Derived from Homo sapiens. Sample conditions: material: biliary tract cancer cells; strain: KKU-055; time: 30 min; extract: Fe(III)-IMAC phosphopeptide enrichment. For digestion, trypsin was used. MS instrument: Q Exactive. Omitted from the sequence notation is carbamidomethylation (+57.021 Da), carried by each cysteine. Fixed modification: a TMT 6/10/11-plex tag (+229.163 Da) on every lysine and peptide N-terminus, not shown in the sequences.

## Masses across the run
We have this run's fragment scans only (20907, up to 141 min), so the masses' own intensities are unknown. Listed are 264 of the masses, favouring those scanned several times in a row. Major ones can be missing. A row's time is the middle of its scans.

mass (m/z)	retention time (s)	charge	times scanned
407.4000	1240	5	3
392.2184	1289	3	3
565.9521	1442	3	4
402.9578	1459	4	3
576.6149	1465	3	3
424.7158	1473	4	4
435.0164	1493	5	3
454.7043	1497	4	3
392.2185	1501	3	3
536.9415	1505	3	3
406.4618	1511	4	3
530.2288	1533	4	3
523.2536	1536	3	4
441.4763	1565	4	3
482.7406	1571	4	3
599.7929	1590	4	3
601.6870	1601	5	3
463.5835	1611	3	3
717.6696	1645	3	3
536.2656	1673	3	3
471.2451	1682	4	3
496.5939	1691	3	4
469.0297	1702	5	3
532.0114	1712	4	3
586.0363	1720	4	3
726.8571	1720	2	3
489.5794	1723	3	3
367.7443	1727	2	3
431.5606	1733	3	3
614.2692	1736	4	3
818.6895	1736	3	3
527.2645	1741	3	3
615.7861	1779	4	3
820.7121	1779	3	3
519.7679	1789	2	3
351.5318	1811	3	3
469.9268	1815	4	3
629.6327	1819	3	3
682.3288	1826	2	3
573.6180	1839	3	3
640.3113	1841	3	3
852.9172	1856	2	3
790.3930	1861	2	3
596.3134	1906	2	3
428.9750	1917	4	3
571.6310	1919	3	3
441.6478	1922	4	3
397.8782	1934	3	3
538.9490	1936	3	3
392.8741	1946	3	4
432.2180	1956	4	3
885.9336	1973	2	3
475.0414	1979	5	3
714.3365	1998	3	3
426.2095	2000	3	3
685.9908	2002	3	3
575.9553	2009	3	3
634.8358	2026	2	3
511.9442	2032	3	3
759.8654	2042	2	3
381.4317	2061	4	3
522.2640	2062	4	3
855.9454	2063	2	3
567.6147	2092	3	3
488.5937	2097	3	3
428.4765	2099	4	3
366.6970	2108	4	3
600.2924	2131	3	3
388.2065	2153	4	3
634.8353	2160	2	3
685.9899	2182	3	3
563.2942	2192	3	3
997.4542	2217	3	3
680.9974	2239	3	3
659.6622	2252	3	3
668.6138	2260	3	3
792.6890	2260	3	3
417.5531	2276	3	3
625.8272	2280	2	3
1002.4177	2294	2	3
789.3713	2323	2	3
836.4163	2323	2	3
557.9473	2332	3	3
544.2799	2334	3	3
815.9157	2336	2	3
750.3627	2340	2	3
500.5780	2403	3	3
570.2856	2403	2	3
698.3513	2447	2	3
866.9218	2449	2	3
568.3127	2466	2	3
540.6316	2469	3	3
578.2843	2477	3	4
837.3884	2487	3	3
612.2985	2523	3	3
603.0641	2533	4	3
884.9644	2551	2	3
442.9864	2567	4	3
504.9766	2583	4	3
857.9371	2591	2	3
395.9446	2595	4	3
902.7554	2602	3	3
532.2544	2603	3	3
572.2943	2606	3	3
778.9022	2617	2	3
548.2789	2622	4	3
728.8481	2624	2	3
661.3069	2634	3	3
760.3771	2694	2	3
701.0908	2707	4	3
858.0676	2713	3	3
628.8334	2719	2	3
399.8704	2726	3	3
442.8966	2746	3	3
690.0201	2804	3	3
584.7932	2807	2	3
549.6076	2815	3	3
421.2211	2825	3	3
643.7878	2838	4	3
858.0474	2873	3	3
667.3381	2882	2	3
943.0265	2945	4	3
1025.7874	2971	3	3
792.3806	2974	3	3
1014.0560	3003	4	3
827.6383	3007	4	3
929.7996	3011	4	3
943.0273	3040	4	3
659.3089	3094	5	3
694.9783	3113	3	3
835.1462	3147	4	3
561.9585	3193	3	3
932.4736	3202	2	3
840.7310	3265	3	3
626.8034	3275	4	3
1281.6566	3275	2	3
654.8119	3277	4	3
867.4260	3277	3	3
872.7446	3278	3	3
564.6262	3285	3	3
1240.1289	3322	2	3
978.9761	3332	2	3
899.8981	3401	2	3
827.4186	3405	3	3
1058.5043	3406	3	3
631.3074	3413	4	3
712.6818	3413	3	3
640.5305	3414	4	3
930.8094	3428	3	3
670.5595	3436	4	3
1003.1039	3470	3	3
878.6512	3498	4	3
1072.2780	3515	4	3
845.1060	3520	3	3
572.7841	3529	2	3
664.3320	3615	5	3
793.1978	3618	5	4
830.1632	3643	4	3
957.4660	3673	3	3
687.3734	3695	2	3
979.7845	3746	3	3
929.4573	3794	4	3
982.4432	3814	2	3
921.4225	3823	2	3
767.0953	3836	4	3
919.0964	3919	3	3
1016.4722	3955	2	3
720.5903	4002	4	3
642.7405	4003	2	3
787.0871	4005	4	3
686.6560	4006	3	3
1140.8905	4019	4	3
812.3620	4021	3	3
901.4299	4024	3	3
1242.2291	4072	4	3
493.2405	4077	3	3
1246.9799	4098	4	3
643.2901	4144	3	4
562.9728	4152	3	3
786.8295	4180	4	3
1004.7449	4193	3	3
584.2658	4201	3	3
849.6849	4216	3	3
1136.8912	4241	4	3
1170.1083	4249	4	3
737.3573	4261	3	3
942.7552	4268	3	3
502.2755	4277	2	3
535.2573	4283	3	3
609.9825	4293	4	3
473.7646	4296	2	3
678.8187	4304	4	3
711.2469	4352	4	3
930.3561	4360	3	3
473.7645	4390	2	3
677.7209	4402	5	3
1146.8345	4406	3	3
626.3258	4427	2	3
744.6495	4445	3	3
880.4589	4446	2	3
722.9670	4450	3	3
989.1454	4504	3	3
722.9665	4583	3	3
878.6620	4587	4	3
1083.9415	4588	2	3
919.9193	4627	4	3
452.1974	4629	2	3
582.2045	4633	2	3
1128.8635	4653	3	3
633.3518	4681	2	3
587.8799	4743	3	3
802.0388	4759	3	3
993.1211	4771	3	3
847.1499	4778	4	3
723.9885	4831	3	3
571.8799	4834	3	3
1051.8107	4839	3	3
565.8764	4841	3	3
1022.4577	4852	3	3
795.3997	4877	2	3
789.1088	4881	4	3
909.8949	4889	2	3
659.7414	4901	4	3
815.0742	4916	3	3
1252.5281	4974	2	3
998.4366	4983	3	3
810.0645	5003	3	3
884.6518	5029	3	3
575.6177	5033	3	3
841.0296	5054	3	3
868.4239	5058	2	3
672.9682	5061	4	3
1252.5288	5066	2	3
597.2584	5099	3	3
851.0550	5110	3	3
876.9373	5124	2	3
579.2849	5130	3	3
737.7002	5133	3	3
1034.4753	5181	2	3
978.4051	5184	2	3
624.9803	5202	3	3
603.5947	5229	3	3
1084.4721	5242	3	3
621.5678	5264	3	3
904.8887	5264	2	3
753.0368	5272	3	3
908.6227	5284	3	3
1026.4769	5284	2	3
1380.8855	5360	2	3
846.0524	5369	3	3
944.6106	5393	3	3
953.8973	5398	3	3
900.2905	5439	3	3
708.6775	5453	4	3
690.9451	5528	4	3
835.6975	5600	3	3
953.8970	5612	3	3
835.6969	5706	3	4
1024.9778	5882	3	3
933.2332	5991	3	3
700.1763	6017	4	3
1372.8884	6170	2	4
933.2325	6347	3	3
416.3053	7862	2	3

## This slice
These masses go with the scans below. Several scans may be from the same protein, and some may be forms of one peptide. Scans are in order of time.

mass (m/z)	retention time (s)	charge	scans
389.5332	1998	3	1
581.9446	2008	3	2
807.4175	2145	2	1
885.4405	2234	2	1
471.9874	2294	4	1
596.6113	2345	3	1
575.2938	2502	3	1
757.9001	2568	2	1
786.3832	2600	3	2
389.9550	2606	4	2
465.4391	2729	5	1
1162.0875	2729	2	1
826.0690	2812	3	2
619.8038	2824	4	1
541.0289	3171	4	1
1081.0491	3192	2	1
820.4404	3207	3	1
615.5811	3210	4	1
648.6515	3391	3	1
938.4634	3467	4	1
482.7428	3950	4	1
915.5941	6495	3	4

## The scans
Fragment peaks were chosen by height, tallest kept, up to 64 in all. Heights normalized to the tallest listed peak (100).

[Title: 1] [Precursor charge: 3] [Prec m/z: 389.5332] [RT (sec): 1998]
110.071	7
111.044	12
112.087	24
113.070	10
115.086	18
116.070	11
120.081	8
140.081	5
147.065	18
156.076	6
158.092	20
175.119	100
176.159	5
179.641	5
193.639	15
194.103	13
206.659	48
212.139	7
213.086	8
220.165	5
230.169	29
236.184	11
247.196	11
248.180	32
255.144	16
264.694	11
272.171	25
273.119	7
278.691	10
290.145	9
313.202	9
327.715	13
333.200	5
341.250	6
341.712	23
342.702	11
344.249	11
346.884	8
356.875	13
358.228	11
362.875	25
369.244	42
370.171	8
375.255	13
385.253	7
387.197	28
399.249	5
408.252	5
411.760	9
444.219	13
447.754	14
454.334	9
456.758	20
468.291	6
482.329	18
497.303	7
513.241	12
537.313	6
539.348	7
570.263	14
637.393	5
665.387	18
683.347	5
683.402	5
Peak assignments: y1+ at 175.119, y2+ at 290.145, y3+ at 387.197, y3++ at 194.103, y4+ at 444.219, b1++ at 193.639, b3++ at 278.691, y1-NH3+ at 158.092, y2-NH3+ at 273.119, y3-NH3+ at 370.171, y5-H3PO4+ at 513.241, y6-H3PO4+ at 570.263, y7-H3PO4+ at 683.347, b2-NH3+ at 482.329, b3-NH3+ at 539.348, b4-H3PO4++ at 313.202, b5-H3PO4++ at 341.712, b7-H3PO4++ at 447.754, parent-H3PO4+++ at 356.875, imm(R-NH3) at 112.087, intact tag at 230.169
Leading candidate: RLGS[+79.9663]GPDR - almost certain, 99%
Protein: PWWP domain-containing protein 2B (PWWP2B, Q6NUJ5)

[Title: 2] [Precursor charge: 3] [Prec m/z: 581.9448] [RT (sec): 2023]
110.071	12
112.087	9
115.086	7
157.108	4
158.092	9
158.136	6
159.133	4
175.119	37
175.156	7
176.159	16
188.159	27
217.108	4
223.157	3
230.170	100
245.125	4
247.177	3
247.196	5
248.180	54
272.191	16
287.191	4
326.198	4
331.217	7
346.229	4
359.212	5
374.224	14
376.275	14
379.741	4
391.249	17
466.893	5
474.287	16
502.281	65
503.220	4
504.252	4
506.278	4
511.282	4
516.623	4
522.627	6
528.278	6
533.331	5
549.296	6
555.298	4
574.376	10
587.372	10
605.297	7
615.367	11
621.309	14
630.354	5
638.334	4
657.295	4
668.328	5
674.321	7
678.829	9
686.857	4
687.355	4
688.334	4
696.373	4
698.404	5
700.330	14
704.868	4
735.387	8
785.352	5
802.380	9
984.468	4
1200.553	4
Peak assignments: y1+ at 175.119, y4+ at 504.252, y5+ at 605.297, b1+ at 287.191, b2+ at 374.224, b3+ at 502.281, b4+ at 615.367, y1-H2O+ at 157.108, y1-NH3+ at 158.092, y2-NH3+ at 245.125, y6-H3PO4+ at 674.321, y7-H3PO4+ at 802.380, b5-H2O+ at 698.404, a2+ at 346.229, a3+ at 474.287, a4+ at 587.372, imm(R-NH3) at 112.087, intact tag at 230.170
Leading candidate: GSQITQQS[+79.9663]TNQSR - highly likely, 90% / GSQIT[+79.9663]QQSTNQSR - less likely, 5%
Too few site-determining ions to place the modification firmly.
Protein: Cyclin-dependent kinase 9 (CDK9, P50750)

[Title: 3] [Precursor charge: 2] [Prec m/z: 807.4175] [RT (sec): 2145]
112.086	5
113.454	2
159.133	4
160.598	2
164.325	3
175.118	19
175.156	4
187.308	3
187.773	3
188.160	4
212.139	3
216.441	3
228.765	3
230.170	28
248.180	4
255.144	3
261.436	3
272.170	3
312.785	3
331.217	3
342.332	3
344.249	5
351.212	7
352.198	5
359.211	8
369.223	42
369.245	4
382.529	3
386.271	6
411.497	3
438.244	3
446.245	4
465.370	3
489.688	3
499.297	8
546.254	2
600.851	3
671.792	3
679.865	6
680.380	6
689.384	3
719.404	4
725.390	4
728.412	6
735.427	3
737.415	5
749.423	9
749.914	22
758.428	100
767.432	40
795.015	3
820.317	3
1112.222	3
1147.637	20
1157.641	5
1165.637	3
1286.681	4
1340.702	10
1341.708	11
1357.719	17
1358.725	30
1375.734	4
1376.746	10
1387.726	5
Peak assignments: y1+ at 175.118, y2+ at 272.170, y3+ at 369.223, b1+ at 359.211, b2+ at 446.245, y2-NH3+ at 255.144, y3-H2O+ at 351.212, y3-NH3+ at 352.198, y4-H3PO4+ at 438.244, y9-H3PO4+ at 1157.641, b7-H3PO4+ at 1147.637, a1+ at 331.217, parent-H3PO4++ at 758.428, imm(R-NH3) at 112.086, intact tag at 230.170
Leading candidate: ESTSSKS[+79.9663]PPR - highly likely, 95%
Protein: General transcription factor II-I (GTF2I, P78347)

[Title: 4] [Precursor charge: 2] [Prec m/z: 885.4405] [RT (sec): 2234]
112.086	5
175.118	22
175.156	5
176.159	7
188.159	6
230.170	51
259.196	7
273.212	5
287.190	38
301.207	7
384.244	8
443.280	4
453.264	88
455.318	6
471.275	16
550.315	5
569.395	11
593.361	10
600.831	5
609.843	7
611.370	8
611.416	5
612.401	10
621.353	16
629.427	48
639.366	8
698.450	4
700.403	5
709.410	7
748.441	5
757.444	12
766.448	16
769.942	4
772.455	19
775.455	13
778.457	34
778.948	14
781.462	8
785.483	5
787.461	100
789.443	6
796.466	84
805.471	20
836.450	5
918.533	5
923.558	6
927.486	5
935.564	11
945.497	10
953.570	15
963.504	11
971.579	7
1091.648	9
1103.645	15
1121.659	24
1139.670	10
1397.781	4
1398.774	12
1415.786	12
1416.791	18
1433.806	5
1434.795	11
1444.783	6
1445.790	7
Peak assignments: y1+ at 175.118, y3+ at 629.427, b1+ at 287.190, b2+ at 384.244, y3-H2O+ at 611.416, y3-NH3+ at 612.401, y4-H3PO4+ at 698.450, y5-H3PO4+ at 785.483, y7-H3PO4+ at 953.570, y9-H3PO4+ at 1121.659, b3-H3PO4+ at 453.264, b4-H3PO4+ at 550.315, b5-H3PO4+ at 621.353, b7-H3PO4+ at 789.443, a1+ at 259.196, parent-H3PO4++ at 836.450, imm(R-NH3) at 112.086, intact tag at 230.170
Leading candidate: GPS[+79.9663]PAPASS[+79.9663]PKR - almost certain, 98%
Protein: Splicing factor, arginine/serine-rich 19 (SCAF1, Q9H7N4)

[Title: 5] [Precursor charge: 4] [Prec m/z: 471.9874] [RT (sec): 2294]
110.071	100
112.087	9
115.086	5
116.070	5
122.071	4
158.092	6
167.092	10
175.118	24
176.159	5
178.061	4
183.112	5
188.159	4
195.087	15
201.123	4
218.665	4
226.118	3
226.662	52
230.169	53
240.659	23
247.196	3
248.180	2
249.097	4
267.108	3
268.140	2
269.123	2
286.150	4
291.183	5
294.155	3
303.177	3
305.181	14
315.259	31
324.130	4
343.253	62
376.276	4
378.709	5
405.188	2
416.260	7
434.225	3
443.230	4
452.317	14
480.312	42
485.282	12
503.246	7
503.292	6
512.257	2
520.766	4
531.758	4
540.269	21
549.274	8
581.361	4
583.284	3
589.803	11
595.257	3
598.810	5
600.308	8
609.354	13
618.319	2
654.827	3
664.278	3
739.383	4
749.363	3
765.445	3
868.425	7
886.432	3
Peak assignments: y1+ at 175.118, y2+ at 303.177, y3+ at 416.260, b1+ at 343.253, b2+ at 480.312, b2++ at 240.659, b3+ at 609.354, b3++ at 305.181, b5+ at 765.445, y1-NH3+ at 158.092, y2-NH3+ at 286.150, y4-H3PO4+ at 485.282, y5-H3PO4+ at 600.308, y6-H3PO4++ at 378.709, y7-H3PO4++ at 443.230, y9-H3PO4++ at 540.269, y10-H3PO4++ at 589.803, a1+ at 315.259, a2+ at 452.317, a3+ at 581.361, GH-CO internal at 167.092, GH internal at 195.087, HE-H2O internal at 249.097, HE internal at 267.108, VGH internal at 294.155, GHE internal at 324.130, imm(H) at 110.071, imm(R-NH3) at 112.087, intact tag at 230.169
Leading candidate: LHEVGHERDS[+79.9663]LQR - almost certain, 99%
Protein: Liprin-alpha-1 (PPFIA1, Q13136)

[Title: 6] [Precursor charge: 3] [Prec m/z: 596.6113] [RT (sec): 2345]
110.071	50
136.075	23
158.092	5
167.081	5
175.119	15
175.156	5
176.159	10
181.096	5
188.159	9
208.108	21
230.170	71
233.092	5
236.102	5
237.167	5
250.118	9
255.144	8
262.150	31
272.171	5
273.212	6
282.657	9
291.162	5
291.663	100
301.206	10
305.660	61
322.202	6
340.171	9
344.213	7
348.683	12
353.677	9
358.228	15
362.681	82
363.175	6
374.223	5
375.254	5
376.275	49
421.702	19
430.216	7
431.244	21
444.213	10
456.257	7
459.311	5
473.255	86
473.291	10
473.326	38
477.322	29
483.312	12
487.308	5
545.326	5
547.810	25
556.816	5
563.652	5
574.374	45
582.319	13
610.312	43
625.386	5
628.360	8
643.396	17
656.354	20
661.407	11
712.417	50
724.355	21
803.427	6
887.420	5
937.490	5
Peak assignments: y1+ at 376.275, y2+ at 477.322, y3+ at 574.374, b1+ at 358.228, b2+ at 473.255, b3+ at 610.312, b3++ at 305.660, b4+ at 724.355, b4++ at 362.681, b5+ at 887.420, b5++ at 444.213, y2-H2O+ at 459.311, y4-H3PO4+ at 643.396, y4-H3PO4++ at 322.202, y5-H3PO4+ at 803.427, b4-H2O++ at 353.677, a3+ at 582.319, imm(H) at 110.071, imm(Y) at 136.075, intact tag at 230.170
Leading candidate: QDHNYCS[+79.9663]PTK - almost certain, 99%
Protein: SUMO-specific isopeptidase USPL1 (USPL1, Q5W0Q7)

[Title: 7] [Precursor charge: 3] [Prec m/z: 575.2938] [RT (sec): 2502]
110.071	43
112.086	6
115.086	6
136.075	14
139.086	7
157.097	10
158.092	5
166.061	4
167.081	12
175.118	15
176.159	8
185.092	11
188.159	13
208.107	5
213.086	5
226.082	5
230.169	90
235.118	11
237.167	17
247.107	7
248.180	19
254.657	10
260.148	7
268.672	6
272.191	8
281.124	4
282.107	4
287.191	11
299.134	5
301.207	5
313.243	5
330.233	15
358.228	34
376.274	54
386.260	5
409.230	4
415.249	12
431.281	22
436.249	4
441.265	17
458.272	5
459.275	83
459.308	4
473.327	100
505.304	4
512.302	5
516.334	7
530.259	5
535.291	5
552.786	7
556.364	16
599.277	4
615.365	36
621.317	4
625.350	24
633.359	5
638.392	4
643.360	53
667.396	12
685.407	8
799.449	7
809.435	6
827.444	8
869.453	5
Peak assignments: y1+ at 376.274, y2+ at 473.327, y2++ at 237.167, b1+ at 287.191, b2+ at 358.228, b3+ at 459.275, b5+ at 643.360, b7+ at 827.444, y3-H3PO4+ at 556.364, y4-H3PO4+ at 685.407, y5-H3PO4+ at 799.449, b3-H2O+ at 441.265, b5-H2O+ at 625.350, b7-H2O+ at 809.435, a2+ at 330.233, a3+ at 431.281, a5+ at 615.365, PS-CO internal at 157.097, PS-H2O internal at 167.081, PS internal at 185.092, PSN-H2O internal at 281.124, PSN internal at 299.134, intact tag at 230.169
Leading candidate: GATPSPSNET[+79.9663]PK - almost certain, 99%
Protein: Myristoylated alanine-rich C-kinase substrate (MARCKS, P29966)

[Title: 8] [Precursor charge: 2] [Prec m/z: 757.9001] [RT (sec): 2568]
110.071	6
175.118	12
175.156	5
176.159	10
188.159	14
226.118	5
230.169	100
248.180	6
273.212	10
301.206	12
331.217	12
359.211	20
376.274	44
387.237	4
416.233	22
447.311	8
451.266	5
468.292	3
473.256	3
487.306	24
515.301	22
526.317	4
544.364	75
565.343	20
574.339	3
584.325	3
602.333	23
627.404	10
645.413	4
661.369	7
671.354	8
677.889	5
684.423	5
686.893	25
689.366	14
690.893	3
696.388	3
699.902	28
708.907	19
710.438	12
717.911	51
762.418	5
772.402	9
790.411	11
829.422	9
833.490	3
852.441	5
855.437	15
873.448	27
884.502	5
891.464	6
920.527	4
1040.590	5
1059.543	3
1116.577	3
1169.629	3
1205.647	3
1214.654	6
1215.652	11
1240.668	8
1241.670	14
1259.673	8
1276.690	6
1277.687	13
Peak assignments: y1+ at 376.274, y2+ at 447.311, y3+ at 544.364, b1+ at 359.211, b2+ at 416.233, b3+ at 515.301, b4+ at 602.333, b5+ at 689.366, b6+ at 790.411, y4-H3PO4+ at 627.404, b4-H2O+ at 584.325, b5-H2O+ at 671.354, b6-H2O+ at 772.402, b7-H3PO4+ at 873.448, a1+ at 331.217, a3+ at 487.306, a4+ at 574.339, a5+ at 661.369, a6+ at 762.418, parent-H3PO4++ at 708.907, intact tag at 230.169
Leading candidate: EGVSSTT[+79.9663]PAK - highly likely, 95%
Protein: Splicing factor, arginine/serine-rich 19 (SCAF1, Q9H7N4)

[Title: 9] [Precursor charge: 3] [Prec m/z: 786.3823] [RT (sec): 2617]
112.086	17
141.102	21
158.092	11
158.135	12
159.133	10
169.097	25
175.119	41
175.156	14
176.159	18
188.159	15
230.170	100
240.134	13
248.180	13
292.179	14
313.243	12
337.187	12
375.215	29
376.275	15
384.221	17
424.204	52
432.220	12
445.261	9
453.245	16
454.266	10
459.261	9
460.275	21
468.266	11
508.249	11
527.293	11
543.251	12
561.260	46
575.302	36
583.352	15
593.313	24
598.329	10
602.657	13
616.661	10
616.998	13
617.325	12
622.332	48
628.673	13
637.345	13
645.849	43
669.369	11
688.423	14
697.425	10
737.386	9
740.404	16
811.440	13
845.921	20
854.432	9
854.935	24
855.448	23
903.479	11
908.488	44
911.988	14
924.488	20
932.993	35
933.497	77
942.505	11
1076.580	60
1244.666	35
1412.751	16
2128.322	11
Peak assignments: y1+ at 175.119, y5+ at 527.293, y6+ at 598.329, y7+ at 669.369, y8+ at 740.404, y9+ at 811.440, y10+ at 908.488, y12+ at 1076.580, y14+ at 1244.666, y16+ at 1412.751, y1-NH3+ at 158.092, y4-NH3+ at 453.245, b3-H3PO4+ at 583.352, b3-H3PO4++ at 292.179, b5-H3PO4++ at 424.204, b7-H3PO4++ at 508.249, APA internal at 240.134, PAPA internal at 337.187, imm(R-NH3) at 112.086, intact tag at 230.170
Leading candidate: QRS[+79.9663]PS[+79.9663]PAPAPAPAAAAGPPTR - almost certain, 99%
Protein: Splicing factor, arginine/serine-rich 19 (SCAF1, Q9H7N4)

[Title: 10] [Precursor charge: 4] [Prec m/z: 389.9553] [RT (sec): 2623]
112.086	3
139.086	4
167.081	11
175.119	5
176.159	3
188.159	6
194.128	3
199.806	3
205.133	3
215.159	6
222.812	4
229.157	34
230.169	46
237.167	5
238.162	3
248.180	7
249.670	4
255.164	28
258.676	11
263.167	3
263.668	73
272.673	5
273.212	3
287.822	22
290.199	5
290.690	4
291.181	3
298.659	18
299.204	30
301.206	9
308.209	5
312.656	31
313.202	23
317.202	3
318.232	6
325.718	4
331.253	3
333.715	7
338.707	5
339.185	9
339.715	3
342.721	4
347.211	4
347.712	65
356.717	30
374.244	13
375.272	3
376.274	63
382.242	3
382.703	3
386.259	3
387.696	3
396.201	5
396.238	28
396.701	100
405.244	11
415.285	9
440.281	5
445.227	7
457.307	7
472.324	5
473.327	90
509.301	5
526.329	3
Peak assignments: y1+ at 376.274, y2+ at 473.327, y2++ at 237.167, b1+ at 301.206, b2+ at 457.307, b2++ at 229.157, b3++ at 312.656, b2-NH3+ at 440.281, b3-H3PO4+ at 526.329, b3-H3PO4++ at 263.668, b4-H3PO4++ at 313.202, b5-H3PO4++ at 396.701, b6-H3PO4++ at 445.227, a1+ at 273.212, imm(R-NH3) at 112.086, intact tag at 230.169
Leading candidate: ARS[+79.9663]VS[+79.9663]PPPK - almost certain, 99%
Protein: Serine/arginine-rich splicing factor 6 (SRSF6, Q13247)

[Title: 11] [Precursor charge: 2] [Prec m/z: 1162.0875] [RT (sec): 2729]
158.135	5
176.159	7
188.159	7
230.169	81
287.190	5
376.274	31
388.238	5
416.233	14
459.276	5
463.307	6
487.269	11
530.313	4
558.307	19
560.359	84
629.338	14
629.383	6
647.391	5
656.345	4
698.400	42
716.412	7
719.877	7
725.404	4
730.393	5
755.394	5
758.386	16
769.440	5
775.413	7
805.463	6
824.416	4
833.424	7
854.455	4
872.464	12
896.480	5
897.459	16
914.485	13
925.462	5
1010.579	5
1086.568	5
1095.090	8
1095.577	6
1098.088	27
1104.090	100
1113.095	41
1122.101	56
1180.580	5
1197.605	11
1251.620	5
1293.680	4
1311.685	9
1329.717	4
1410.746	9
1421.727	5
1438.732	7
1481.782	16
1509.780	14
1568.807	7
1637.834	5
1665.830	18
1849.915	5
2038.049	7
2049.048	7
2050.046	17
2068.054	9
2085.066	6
Peak assignments: y1+ at 376.274, y2+ at 463.307, y3+ at 560.359, y4+ at 647.391, b1+ at 287.190, b2+ at 416.233, b3+ at 487.269, b4+ at 558.307, b5+ at 629.338, b6+ at 758.386, b7+ at 914.485, b10+ at 1197.605, b13+ at 1438.732, b13++ at 719.877, b14+ at 1509.780, b14++ at 755.394, y4-H2O+ at 629.383, y5-H3PO4+ at 716.412, b7-H2O+ at 896.480, b7-NH3+ at 897.459, b10-NH3+ at 1180.580, b11-NH3+ at 1251.620, b13-NH3+ at 1421.727, b16-H3PO4+ at 1665.830, b16-H3PO4++ at 833.424, b18-H3PO4+ at 1849.915, b18-H3PO4++ at 925.462, a2+ at 388.238, a3+ at 459.276, a4+ at 530.313, a6+ at 730.393, a13+ at 1410.746, a14+ at 1481.782, parent-H3PO4++ at 1113.095, intact tag at 230.169
Leading candidate: GEAAAERPGEAAVAS[+79.9663]SPSK - about even, 55% / GEAAAERPGEAAVASS[+79.9663]PSK - about even, 45%
Too few site-determining ions to place the modification firmly.
Protein: Myristoylated alanine-rich C-kinase substrate (MARCKS, P29966)

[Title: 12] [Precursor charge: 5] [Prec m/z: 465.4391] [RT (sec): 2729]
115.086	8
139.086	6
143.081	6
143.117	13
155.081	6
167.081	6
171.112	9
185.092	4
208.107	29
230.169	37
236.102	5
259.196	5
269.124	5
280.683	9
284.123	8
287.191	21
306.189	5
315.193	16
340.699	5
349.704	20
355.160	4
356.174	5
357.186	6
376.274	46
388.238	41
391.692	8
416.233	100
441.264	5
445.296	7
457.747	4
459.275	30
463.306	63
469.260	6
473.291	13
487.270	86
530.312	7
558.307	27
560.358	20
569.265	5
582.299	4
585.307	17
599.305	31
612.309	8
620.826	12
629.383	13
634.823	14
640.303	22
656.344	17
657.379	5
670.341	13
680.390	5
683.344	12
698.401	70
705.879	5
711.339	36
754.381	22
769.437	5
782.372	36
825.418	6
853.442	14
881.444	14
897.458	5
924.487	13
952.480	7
Peak assignments: y1+ at 376.274, y2+ at 463.306, y3+ at 560.358, y3++ at 280.683, b1+ at 287.191, b2+ at 416.233, b3+ at 487.270, b4+ at 558.307, b7++ at 457.747, b10++ at 599.305, b11++ at 634.823, b12++ at 670.341, y2-H2O+ at 445.296, y4-H3PO4+ at 629.383, y4-H3PO4++ at 315.193, b3-H2O+ at 469.260, b7-NH3+ at 897.458, a1+ at 259.196, a2+ at 388.238, a3+ at 459.275, a4+ at 530.312, AA-CO internal at 115.086, AA internal at 143.081, AV-CO internal at 143.117, PG internal at 155.081, PS-H2O internal at 167.081, AV internal at 171.112, PS internal at 185.092, PGE internal at 284.123, PGEA internal at 355.160, AER internal at 357.186, intact tag at 230.169
Leading candidate: GEAAAERPGEAAVASS[+79.9663]PSK - highly likely, 95%
Protein: Myristoylated alanine-rich C-kinase substrate (MARCKS, P29966)

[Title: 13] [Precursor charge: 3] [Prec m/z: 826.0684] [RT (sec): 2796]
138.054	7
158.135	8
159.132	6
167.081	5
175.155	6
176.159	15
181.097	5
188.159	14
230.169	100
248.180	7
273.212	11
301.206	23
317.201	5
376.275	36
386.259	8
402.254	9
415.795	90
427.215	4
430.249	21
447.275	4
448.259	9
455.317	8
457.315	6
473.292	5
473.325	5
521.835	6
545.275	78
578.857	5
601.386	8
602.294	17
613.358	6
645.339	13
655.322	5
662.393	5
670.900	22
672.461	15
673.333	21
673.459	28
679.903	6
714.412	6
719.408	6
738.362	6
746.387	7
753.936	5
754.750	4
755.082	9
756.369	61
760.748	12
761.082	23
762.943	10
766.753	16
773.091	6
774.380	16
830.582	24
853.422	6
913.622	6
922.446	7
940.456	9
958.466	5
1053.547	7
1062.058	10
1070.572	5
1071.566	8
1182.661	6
Peak assignments: y1+ at 376.275, y3+ at 830.582, y3++ at 415.795, b1+ at 301.206, b2+ at 430.249, b3+ at 545.275, b4+ at 602.294, b5+ at 673.333, y4-H3PO4+ at 913.622, y4-H3PO4++ at 457.315, y5-H3PO4++ at 521.835, y6-H3PO4++ at 578.857, y8-H3PO4++ at 670.900, y9-H3PO4++ at 714.412, y10-H3PO4++ at 762.943, b5-H2O+ at 655.322, b6-H3PO4+ at 756.369, b7-H3PO4+ at 853.422, b8-H3PO4+ at 940.456, a1+ at 273.212, a2+ at 402.254, a5+ at 645.339, PK internal at 455.317, intact tag at 230.169
Leading candidate: AEDGAT[+79.9663]PSPSNET[+79.9663]PKK - highly likely, 85% / AEDGATPS[+79.9663]PSNET[+79.9663]PKK - less likely, 10%
Too few site-determining ions to place the modification firmly.
Protein: Myristoylated alanine-rich C-kinase substrate (MARCKS, P29966)

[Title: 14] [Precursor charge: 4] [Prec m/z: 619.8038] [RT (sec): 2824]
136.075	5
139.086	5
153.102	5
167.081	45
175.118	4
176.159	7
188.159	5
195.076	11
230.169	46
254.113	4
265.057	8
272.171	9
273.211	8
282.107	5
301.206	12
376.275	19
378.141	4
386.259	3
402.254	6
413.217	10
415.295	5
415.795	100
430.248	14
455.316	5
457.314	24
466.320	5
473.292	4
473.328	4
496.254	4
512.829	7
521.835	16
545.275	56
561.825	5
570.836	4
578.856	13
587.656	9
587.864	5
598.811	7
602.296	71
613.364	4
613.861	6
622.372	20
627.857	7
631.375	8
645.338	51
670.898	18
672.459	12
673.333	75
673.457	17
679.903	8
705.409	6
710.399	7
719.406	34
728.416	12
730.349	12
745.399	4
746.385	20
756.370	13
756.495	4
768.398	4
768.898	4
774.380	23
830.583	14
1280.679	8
Same neutral mass as scan 13, at another charge and at about the same time. A modification may sit on another residue here, which would move the fragments between the two sites. Recurring here: scan 13's b1+, b2+, b3+, b4+, b5+, y1+, y3+ and y3++.
Peak assignments: y1+ at 376.275, y3+ at 830.583, y3++ at 415.795, b1+ at 301.206, b2+ at 430.248, b3+ at 545.275, b4+ at 602.296, b5+ at 673.333, b6+ at 774.380, y4-H3PO4++ at 457.314, y5-H3PO4++ at 521.835, y6-H3PO4++ at 578.856, y7-H3PO4++ at 622.372, y8-H3PO4++ at 670.898, b6-H2O+ at 756.370, a1+ at 273.211, a2+ at 402.254, a5+ at 645.338, a6+ at 746.385, PS[+79.9663] internal at 265.057, PK internal at 455.316, intact tag at 230.169
Leading candidate: AEDGATPS[+79.9663]PSNET[+79.9663]PKK - highly likely, 95%
Protein: Myristoylated alanine-rich C-kinase substrate (MARCKS, P29966)

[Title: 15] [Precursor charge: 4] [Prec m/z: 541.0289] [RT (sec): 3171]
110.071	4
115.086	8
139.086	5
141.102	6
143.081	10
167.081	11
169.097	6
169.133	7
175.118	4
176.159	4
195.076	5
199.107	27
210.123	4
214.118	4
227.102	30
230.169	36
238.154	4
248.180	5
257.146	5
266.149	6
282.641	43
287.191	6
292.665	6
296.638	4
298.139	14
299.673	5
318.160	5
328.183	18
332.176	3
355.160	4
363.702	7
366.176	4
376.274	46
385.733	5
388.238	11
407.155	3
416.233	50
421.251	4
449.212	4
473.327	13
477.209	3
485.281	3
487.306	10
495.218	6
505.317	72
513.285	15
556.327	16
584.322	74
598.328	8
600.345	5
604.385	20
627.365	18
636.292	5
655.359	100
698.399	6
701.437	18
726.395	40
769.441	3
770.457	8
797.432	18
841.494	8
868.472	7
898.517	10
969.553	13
Peak assignments: y1+ at 376.274, y2+ at 505.317, y3+ at 604.385, y4+ at 701.437, b1+ at 287.191, b2+ at 416.233, b3+ at 513.285, b4+ at 584.322, b5+ at 655.359, b6+ at 726.395, b7+ at 797.432, b8+ at 868.472, y2-H2O+ at 487.306, y5-H3PO4+ at 770.457, y5-H3PO4++ at 385.733, y6-H3PO4+ at 841.494, y6-H3PO4++ at 421.251, y7-H3PO4+ at 898.517, y8-H3PO4+ at 969.553, y8-H3PO4++ at 485.281, y10-H3PO4++ at 598.328, a2+ at 388.238, a4+ at 556.327, a5+ at 627.365, a6+ at 698.399, a7+ at 769.441, AA-CO internal at 115.086, PA-CO internal at 141.102, AA internal at 143.081, PA internal at 169.097, EP-CO internal at 199.107, AAA internal at 214.118, EP internal at 227.102, EPA internal at 298.139, PEAG internal at 355.160, intact tag at 230.169
Leading candidate: GEPAAAAAPEAGAS[+79.9663]PVEK - almost certain, 99%
Protein: Myristoylated alanine-rich C-kinase substrate (MARCKS, P29966)

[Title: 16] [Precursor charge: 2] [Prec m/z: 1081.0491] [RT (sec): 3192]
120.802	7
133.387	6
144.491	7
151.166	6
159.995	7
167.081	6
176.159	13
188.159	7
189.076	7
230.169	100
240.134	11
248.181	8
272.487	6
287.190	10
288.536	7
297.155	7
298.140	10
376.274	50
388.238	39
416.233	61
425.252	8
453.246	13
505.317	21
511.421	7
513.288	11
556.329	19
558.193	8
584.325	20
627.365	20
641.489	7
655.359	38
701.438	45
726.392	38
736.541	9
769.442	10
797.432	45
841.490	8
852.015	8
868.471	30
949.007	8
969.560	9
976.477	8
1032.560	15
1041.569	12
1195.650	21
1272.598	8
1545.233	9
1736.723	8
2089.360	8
Same neutral mass as scan 15, at another charge and at about the same time. Recurring here: scan 15's b4+, b5+, b6+, b7+, b8+, y1+, y2+ and y4+.
Peak assignments: y1+ at 376.274, y2+ at 505.317, y4+ at 701.438, b1+ at 287.190, b2+ at 416.233, b3+ at 513.288, b4+ at 584.325, b5+ at 655.359, b6+ at 726.392, b7+ at 797.432, b8+ at 868.471, y6-H3PO4+ at 841.490, y8-H3PO4+ at 969.560, y10-H3PO4+ at 1195.650, a2+ at 388.238, a4+ at 556.329, a5+ at 627.365, a7+ at 769.442, PAA internal at 240.134, EPA internal at 298.140, PAAAAA internal at 453.246, intact tag at 230.169
Leading candidate: GEPAAAAAPEAGAS[+79.9663]PVEK - almost certain, 99%
Protein: Myristoylated alanine-rich C-kinase substrate (MARCKS, P29966)

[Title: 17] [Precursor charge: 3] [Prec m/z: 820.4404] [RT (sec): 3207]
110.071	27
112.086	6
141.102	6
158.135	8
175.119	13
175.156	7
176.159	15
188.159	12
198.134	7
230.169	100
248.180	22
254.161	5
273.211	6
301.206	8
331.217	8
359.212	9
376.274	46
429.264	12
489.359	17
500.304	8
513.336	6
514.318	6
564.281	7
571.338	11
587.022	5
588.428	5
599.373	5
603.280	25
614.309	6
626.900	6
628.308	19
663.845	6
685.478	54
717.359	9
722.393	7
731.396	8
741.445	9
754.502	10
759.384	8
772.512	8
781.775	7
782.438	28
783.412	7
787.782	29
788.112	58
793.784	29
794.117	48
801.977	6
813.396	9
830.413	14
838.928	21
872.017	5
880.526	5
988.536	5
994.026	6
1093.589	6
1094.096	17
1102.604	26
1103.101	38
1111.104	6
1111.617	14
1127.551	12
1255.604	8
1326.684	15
Peak assignments: y1+ at 376.274, y2+ at 489.359, y3+ at 588.428, y4+ at 685.478, y10++ at 731.396, b1+ at 359.212, b3+ at 603.280, b4+ at 759.384, b5+ at 830.413, b8+ at 1127.551, b8++ at 564.281, b9+ at 1255.604, b9++ at 628.308, y5-H3PO4+ at 754.502, y10-H2O++ at 722.393, y13-H3PO4++ at 801.977, b5-NH3+ at 813.396, b11-H2O++ at 717.359, b13-H3PO4++ at 838.928, a1+ at 331.217, parent-H3PO4+++ at 787.782, imm(R-NH3) at 112.086, intact tag at 230.169, parent-H3PO4+++ iso1 at 788.112
Leading candidate: EEDRAPAEQVPRS[+79.9663]PVIK - almost certain, 99%
Protein: PWWP domain-containing protein 2B (PWWP2B, Q6NUJ5)

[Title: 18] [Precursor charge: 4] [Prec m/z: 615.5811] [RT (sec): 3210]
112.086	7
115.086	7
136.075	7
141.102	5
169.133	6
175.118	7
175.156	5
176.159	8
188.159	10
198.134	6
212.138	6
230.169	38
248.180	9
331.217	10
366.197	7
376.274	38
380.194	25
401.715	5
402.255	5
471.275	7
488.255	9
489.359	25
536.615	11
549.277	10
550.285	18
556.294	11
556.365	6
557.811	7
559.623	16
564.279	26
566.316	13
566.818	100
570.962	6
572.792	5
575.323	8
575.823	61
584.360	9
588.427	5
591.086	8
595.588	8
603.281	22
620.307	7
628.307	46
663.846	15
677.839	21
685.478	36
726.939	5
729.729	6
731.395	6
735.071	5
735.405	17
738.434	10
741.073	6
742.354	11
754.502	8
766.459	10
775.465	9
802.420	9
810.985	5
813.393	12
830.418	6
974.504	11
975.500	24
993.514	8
The same neutral mass as scan 17, in a different charge state and at about the same time. Shared peaks include scan 17's b3+, b5+, b8++, b9++, y1+, y2+, y3+ and y4+.
Peak assignments: y1+ at 376.274, y2+ at 489.359, y3+ at 588.427, y4+ at 685.478, b2+ at 488.255, b3+ at 603.281, b4++ at 380.194, b5+ at 830.418, b8++ at 564.279, b9++ at 628.307, b10++ at 677.839, b12+++ at 536.615, y5-H3PO4+ at 754.502, y12-H3PO4++ at 766.459, b4-NH3+ at 742.354, b5-NH3+ at 813.393, a1+ at 331.217, a5+ at 802.420, parent-H3PO4++++ at 591.086, imm(R-NH3) at 112.086, intact tag at 230.169
Leading candidate: EEDRAPAEQVPRS[+79.9663]PVIK - almost certain, 99%
Protein: PWWP domain-containing protein 2B (PWWP2B, Q6NUJ5)

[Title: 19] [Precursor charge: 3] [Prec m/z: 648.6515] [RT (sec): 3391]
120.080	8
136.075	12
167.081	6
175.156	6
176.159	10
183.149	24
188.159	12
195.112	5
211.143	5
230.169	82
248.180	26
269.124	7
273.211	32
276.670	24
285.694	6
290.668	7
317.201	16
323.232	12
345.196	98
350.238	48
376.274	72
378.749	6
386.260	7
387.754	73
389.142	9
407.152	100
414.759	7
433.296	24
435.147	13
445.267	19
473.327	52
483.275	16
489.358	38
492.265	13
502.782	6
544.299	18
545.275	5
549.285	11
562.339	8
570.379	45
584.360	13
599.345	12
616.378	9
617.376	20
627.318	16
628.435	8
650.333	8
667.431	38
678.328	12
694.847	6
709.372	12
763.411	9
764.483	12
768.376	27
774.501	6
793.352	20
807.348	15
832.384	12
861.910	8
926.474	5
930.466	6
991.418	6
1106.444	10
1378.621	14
Peak assignments: y1+ at 376.274, y2+ at 489.358, y3++ at 323.232, y4+ at 774.501, y4++ at 387.754, y5++ at 445.267, y6++ at 502.782, b1+ at 345.196, b2+ at 492.265, b3+ at 549.285, b4+ at 678.328, b5+ at 793.352, y3-NH3+ at 628.435, y4-H2O++ at 378.749, y9-NH3+ at 1378.621, b7-CH4SO+ at 991.418, b8-CH4SO+ at 1106.444, a1+ at 317.201, a4+ at 650.333, parent-CH4SO+++ at 627.318, imm(F) at 120.080, intact tag at 230.169
Leading candidate: N[+0.9840]FGEDM[+15.9949]DDERLK - almost certain, 99%
Protein: Polyadenylate-binding protein 1 (PABPC1, P11940) (or a close relative)

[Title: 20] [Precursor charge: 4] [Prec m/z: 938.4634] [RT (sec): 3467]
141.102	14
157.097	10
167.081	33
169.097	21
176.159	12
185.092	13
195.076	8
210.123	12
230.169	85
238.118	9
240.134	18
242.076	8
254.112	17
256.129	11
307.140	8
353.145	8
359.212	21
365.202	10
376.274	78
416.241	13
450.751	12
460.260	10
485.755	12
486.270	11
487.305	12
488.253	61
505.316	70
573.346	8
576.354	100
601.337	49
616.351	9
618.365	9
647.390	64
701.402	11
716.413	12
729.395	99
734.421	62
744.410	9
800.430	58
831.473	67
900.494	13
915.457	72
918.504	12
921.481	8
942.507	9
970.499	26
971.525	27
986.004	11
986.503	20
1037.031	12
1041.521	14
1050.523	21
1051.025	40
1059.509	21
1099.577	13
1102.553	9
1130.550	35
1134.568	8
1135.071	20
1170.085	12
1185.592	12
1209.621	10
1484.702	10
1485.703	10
Peak assignments: y1+ at 376.274, y2+ at 505.316, y3+ at 576.354, y4+ at 647.390, y5+ at 734.421, y6+ at 831.473, y6++ at 416.241, y7+ at 918.504, b1+ at 359.212, b2+ at 488.253, b3+ at 601.337, b4+ at 729.395, b5+ at 800.430, b6+ at 915.457, y2-H2O+ at 487.305, y5-H2O+ at 716.413, y7-H2O+ at 900.494, y7-H2O++ at 450.751, y8-H2O+ at 971.525, y8-H2O++ at 486.270, a2+ at 460.260, a3+ at 573.346, a4+ at 701.402, AP-CO internal at 141.102, SP-CO internal at 157.097, SP-H2O internal at 167.081, AP internal at 169.097, SP internal at 185.092, ASP-H2O internal at 238.118, APA internal at 240.134, ASP internal at 256.129, KEE internal at 616.351, intact tag at 230.169
Leading candidate: EELQAN[+0.9840]GS[+79.9663]APAADKEEPAAAGSGAASPSAAEK - highly likely, 85%
Protein: Myristoylated alanine-rich C-kinase substrate (MARCKS, P29966)

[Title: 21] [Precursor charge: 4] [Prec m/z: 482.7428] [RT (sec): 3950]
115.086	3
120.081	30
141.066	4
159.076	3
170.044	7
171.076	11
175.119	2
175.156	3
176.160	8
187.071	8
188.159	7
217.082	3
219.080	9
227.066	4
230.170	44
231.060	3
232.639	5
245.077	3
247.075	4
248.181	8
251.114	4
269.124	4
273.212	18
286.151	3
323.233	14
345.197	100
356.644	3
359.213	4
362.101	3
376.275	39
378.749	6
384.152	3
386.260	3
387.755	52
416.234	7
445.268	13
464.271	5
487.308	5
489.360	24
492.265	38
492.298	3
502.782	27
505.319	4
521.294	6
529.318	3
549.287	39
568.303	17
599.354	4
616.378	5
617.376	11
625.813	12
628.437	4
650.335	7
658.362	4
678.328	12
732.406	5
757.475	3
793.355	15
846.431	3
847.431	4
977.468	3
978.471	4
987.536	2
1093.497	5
Compared with scan 19, this peptide measures about 15.99 Da lighter. The peaks in common include that scan's b4+, b5+, y1+, y2+, y3++, y4++, y5++ and y6++.
Peak assignments: y1+ at 376.275, y2+ at 489.360, y3++ at 323.233, y4++ at 387.755, y5++ at 445.268, y6++ at 502.782, y7++ at 568.303, y8++ at 625.813, b1+ at 345.197, b2+ at 492.265, b3+ at 549.287, b4+ at 678.328, b5+ at 793.355, y3-NH3+ at 628.437, y4-NH3+ at 757.475, y4-H2O++ at 378.749, y6-NH3+ at 987.536, a2+ at 464.271, a3+ at 521.294, a4+ at 650.335, GE-CO internal at 159.076, GE internal at 187.071, ED-CO internal at 217.082, DM-CO internal at 219.080, ED-H2O internal at 227.066, DD internal at 231.060, ED internal at 245.077, DM internal at 247.075, ER internal at 286.151, DMD internal at 362.101, imm(F) at 120.081, intact tag at 230.170
Leading candidate: N[+0.9840]FGEDMDDERLK - almost certain, 99%
Protein: Polyadenylate-binding protein 1 (PABPC1, P11940) (or a close relative)

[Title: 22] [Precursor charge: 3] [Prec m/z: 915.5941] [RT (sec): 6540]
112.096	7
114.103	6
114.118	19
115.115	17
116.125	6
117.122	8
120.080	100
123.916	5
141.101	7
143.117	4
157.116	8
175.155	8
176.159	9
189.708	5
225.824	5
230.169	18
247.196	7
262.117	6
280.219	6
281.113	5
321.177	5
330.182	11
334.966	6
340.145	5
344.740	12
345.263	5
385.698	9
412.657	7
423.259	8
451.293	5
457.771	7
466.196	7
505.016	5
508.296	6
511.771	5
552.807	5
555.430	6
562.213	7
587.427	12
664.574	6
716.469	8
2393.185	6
Peak assignments: none
Leading candidate: unassigned

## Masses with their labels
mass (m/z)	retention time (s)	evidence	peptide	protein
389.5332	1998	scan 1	RLGS[+79.9663]GPDR	PWWP2B
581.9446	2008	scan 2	GSQITQQS[+79.9663]TNQSR (site uncertain)	CDK9
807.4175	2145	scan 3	ESTSSKS[+79.9663]PPR	GTF2I
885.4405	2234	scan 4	GPS[+79.9663]PAPASS[+79.9663]PKR	SCAF1
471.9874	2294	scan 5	LHEVGHERDS[+79.9663]LQR	PPFIA1
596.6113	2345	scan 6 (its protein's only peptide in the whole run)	QDHNYCS[+79.9663]PTK	USPL1 (rests on one peptide)
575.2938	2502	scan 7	GATPSPSNET[+79.9663]PK	MARCKS
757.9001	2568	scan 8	EGVSSTT[+79.9663]PAK	SCAF1
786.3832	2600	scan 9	QRS[+79.9663]PS[+79.9663]PAPAPAPAAAAGPPTR	SCAF1
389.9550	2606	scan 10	ARS[+79.9663]VS[+79.9663]PPPK	SRSF6
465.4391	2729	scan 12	GEAAAERPGEAAVASS[+79.9663]PSK	MARCKS
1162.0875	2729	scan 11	GEAAAERPGEAAVAS[+79.9663]SPSK (site uncertain)	MARCKS
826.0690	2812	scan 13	AEDGAT[+79.9663]PSPSNET[+79.9663]PKK (site uncertain)	MARCKS
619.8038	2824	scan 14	AEDGATPS[+79.9663]PSNET[+79.9663]PKK	MARCKS
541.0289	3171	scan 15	GEPAAAAAPEAGAS[+79.9663]PVEK	MARCKS
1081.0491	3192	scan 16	GEPAAAAAPEAGAS[+79.9663]PVEK	MARCKS
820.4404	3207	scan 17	EEDRAPAEQVPRS[+79.9663]PVIK	PWWP2B
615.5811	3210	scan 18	EEDRAPAEQVPRS[+79.9663]PVIK	PWWP2B
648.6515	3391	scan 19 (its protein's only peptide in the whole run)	N[+0.9840]FGEDM[+15.9949]DDERLK	PABPC1 (or a close relative) (rests on one peptide)
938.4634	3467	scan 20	EELQAN[+0.9840]GS[+79.9663]APAADKEEPAAAGSGAASPSAAEK	MARCKS
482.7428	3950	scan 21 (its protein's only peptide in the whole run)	N[+0.9840]FGEDMDDERLK	PABPC1 (or a close relative) (rests on one peptide)
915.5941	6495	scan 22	unknown	-

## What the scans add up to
- Scans 1, 17 and 18: 2 peptides of PWWP domain-containing protein 2B (PWWP2B, Q6NUJ5). These scans cover residues 203-210 and 238-254 of its 590 residues.
- Scans 4, 8 and 9: 3 peptides of Splicing factor, arginine/serine-rich 19 (SCAF1, Q9H7N4). These scans cover residues 496-516, 717-728 and 843-852 of its 1312 residues.
- Scans 7, 11, 12, 13, 14, 15, 16 and 20: 5 peptides of Myristoylated alanine-rich C-kinase substrate (MARCKS, P29966). These scans cover residues 12-30, 56-105 and 138-153 of its 332 residues.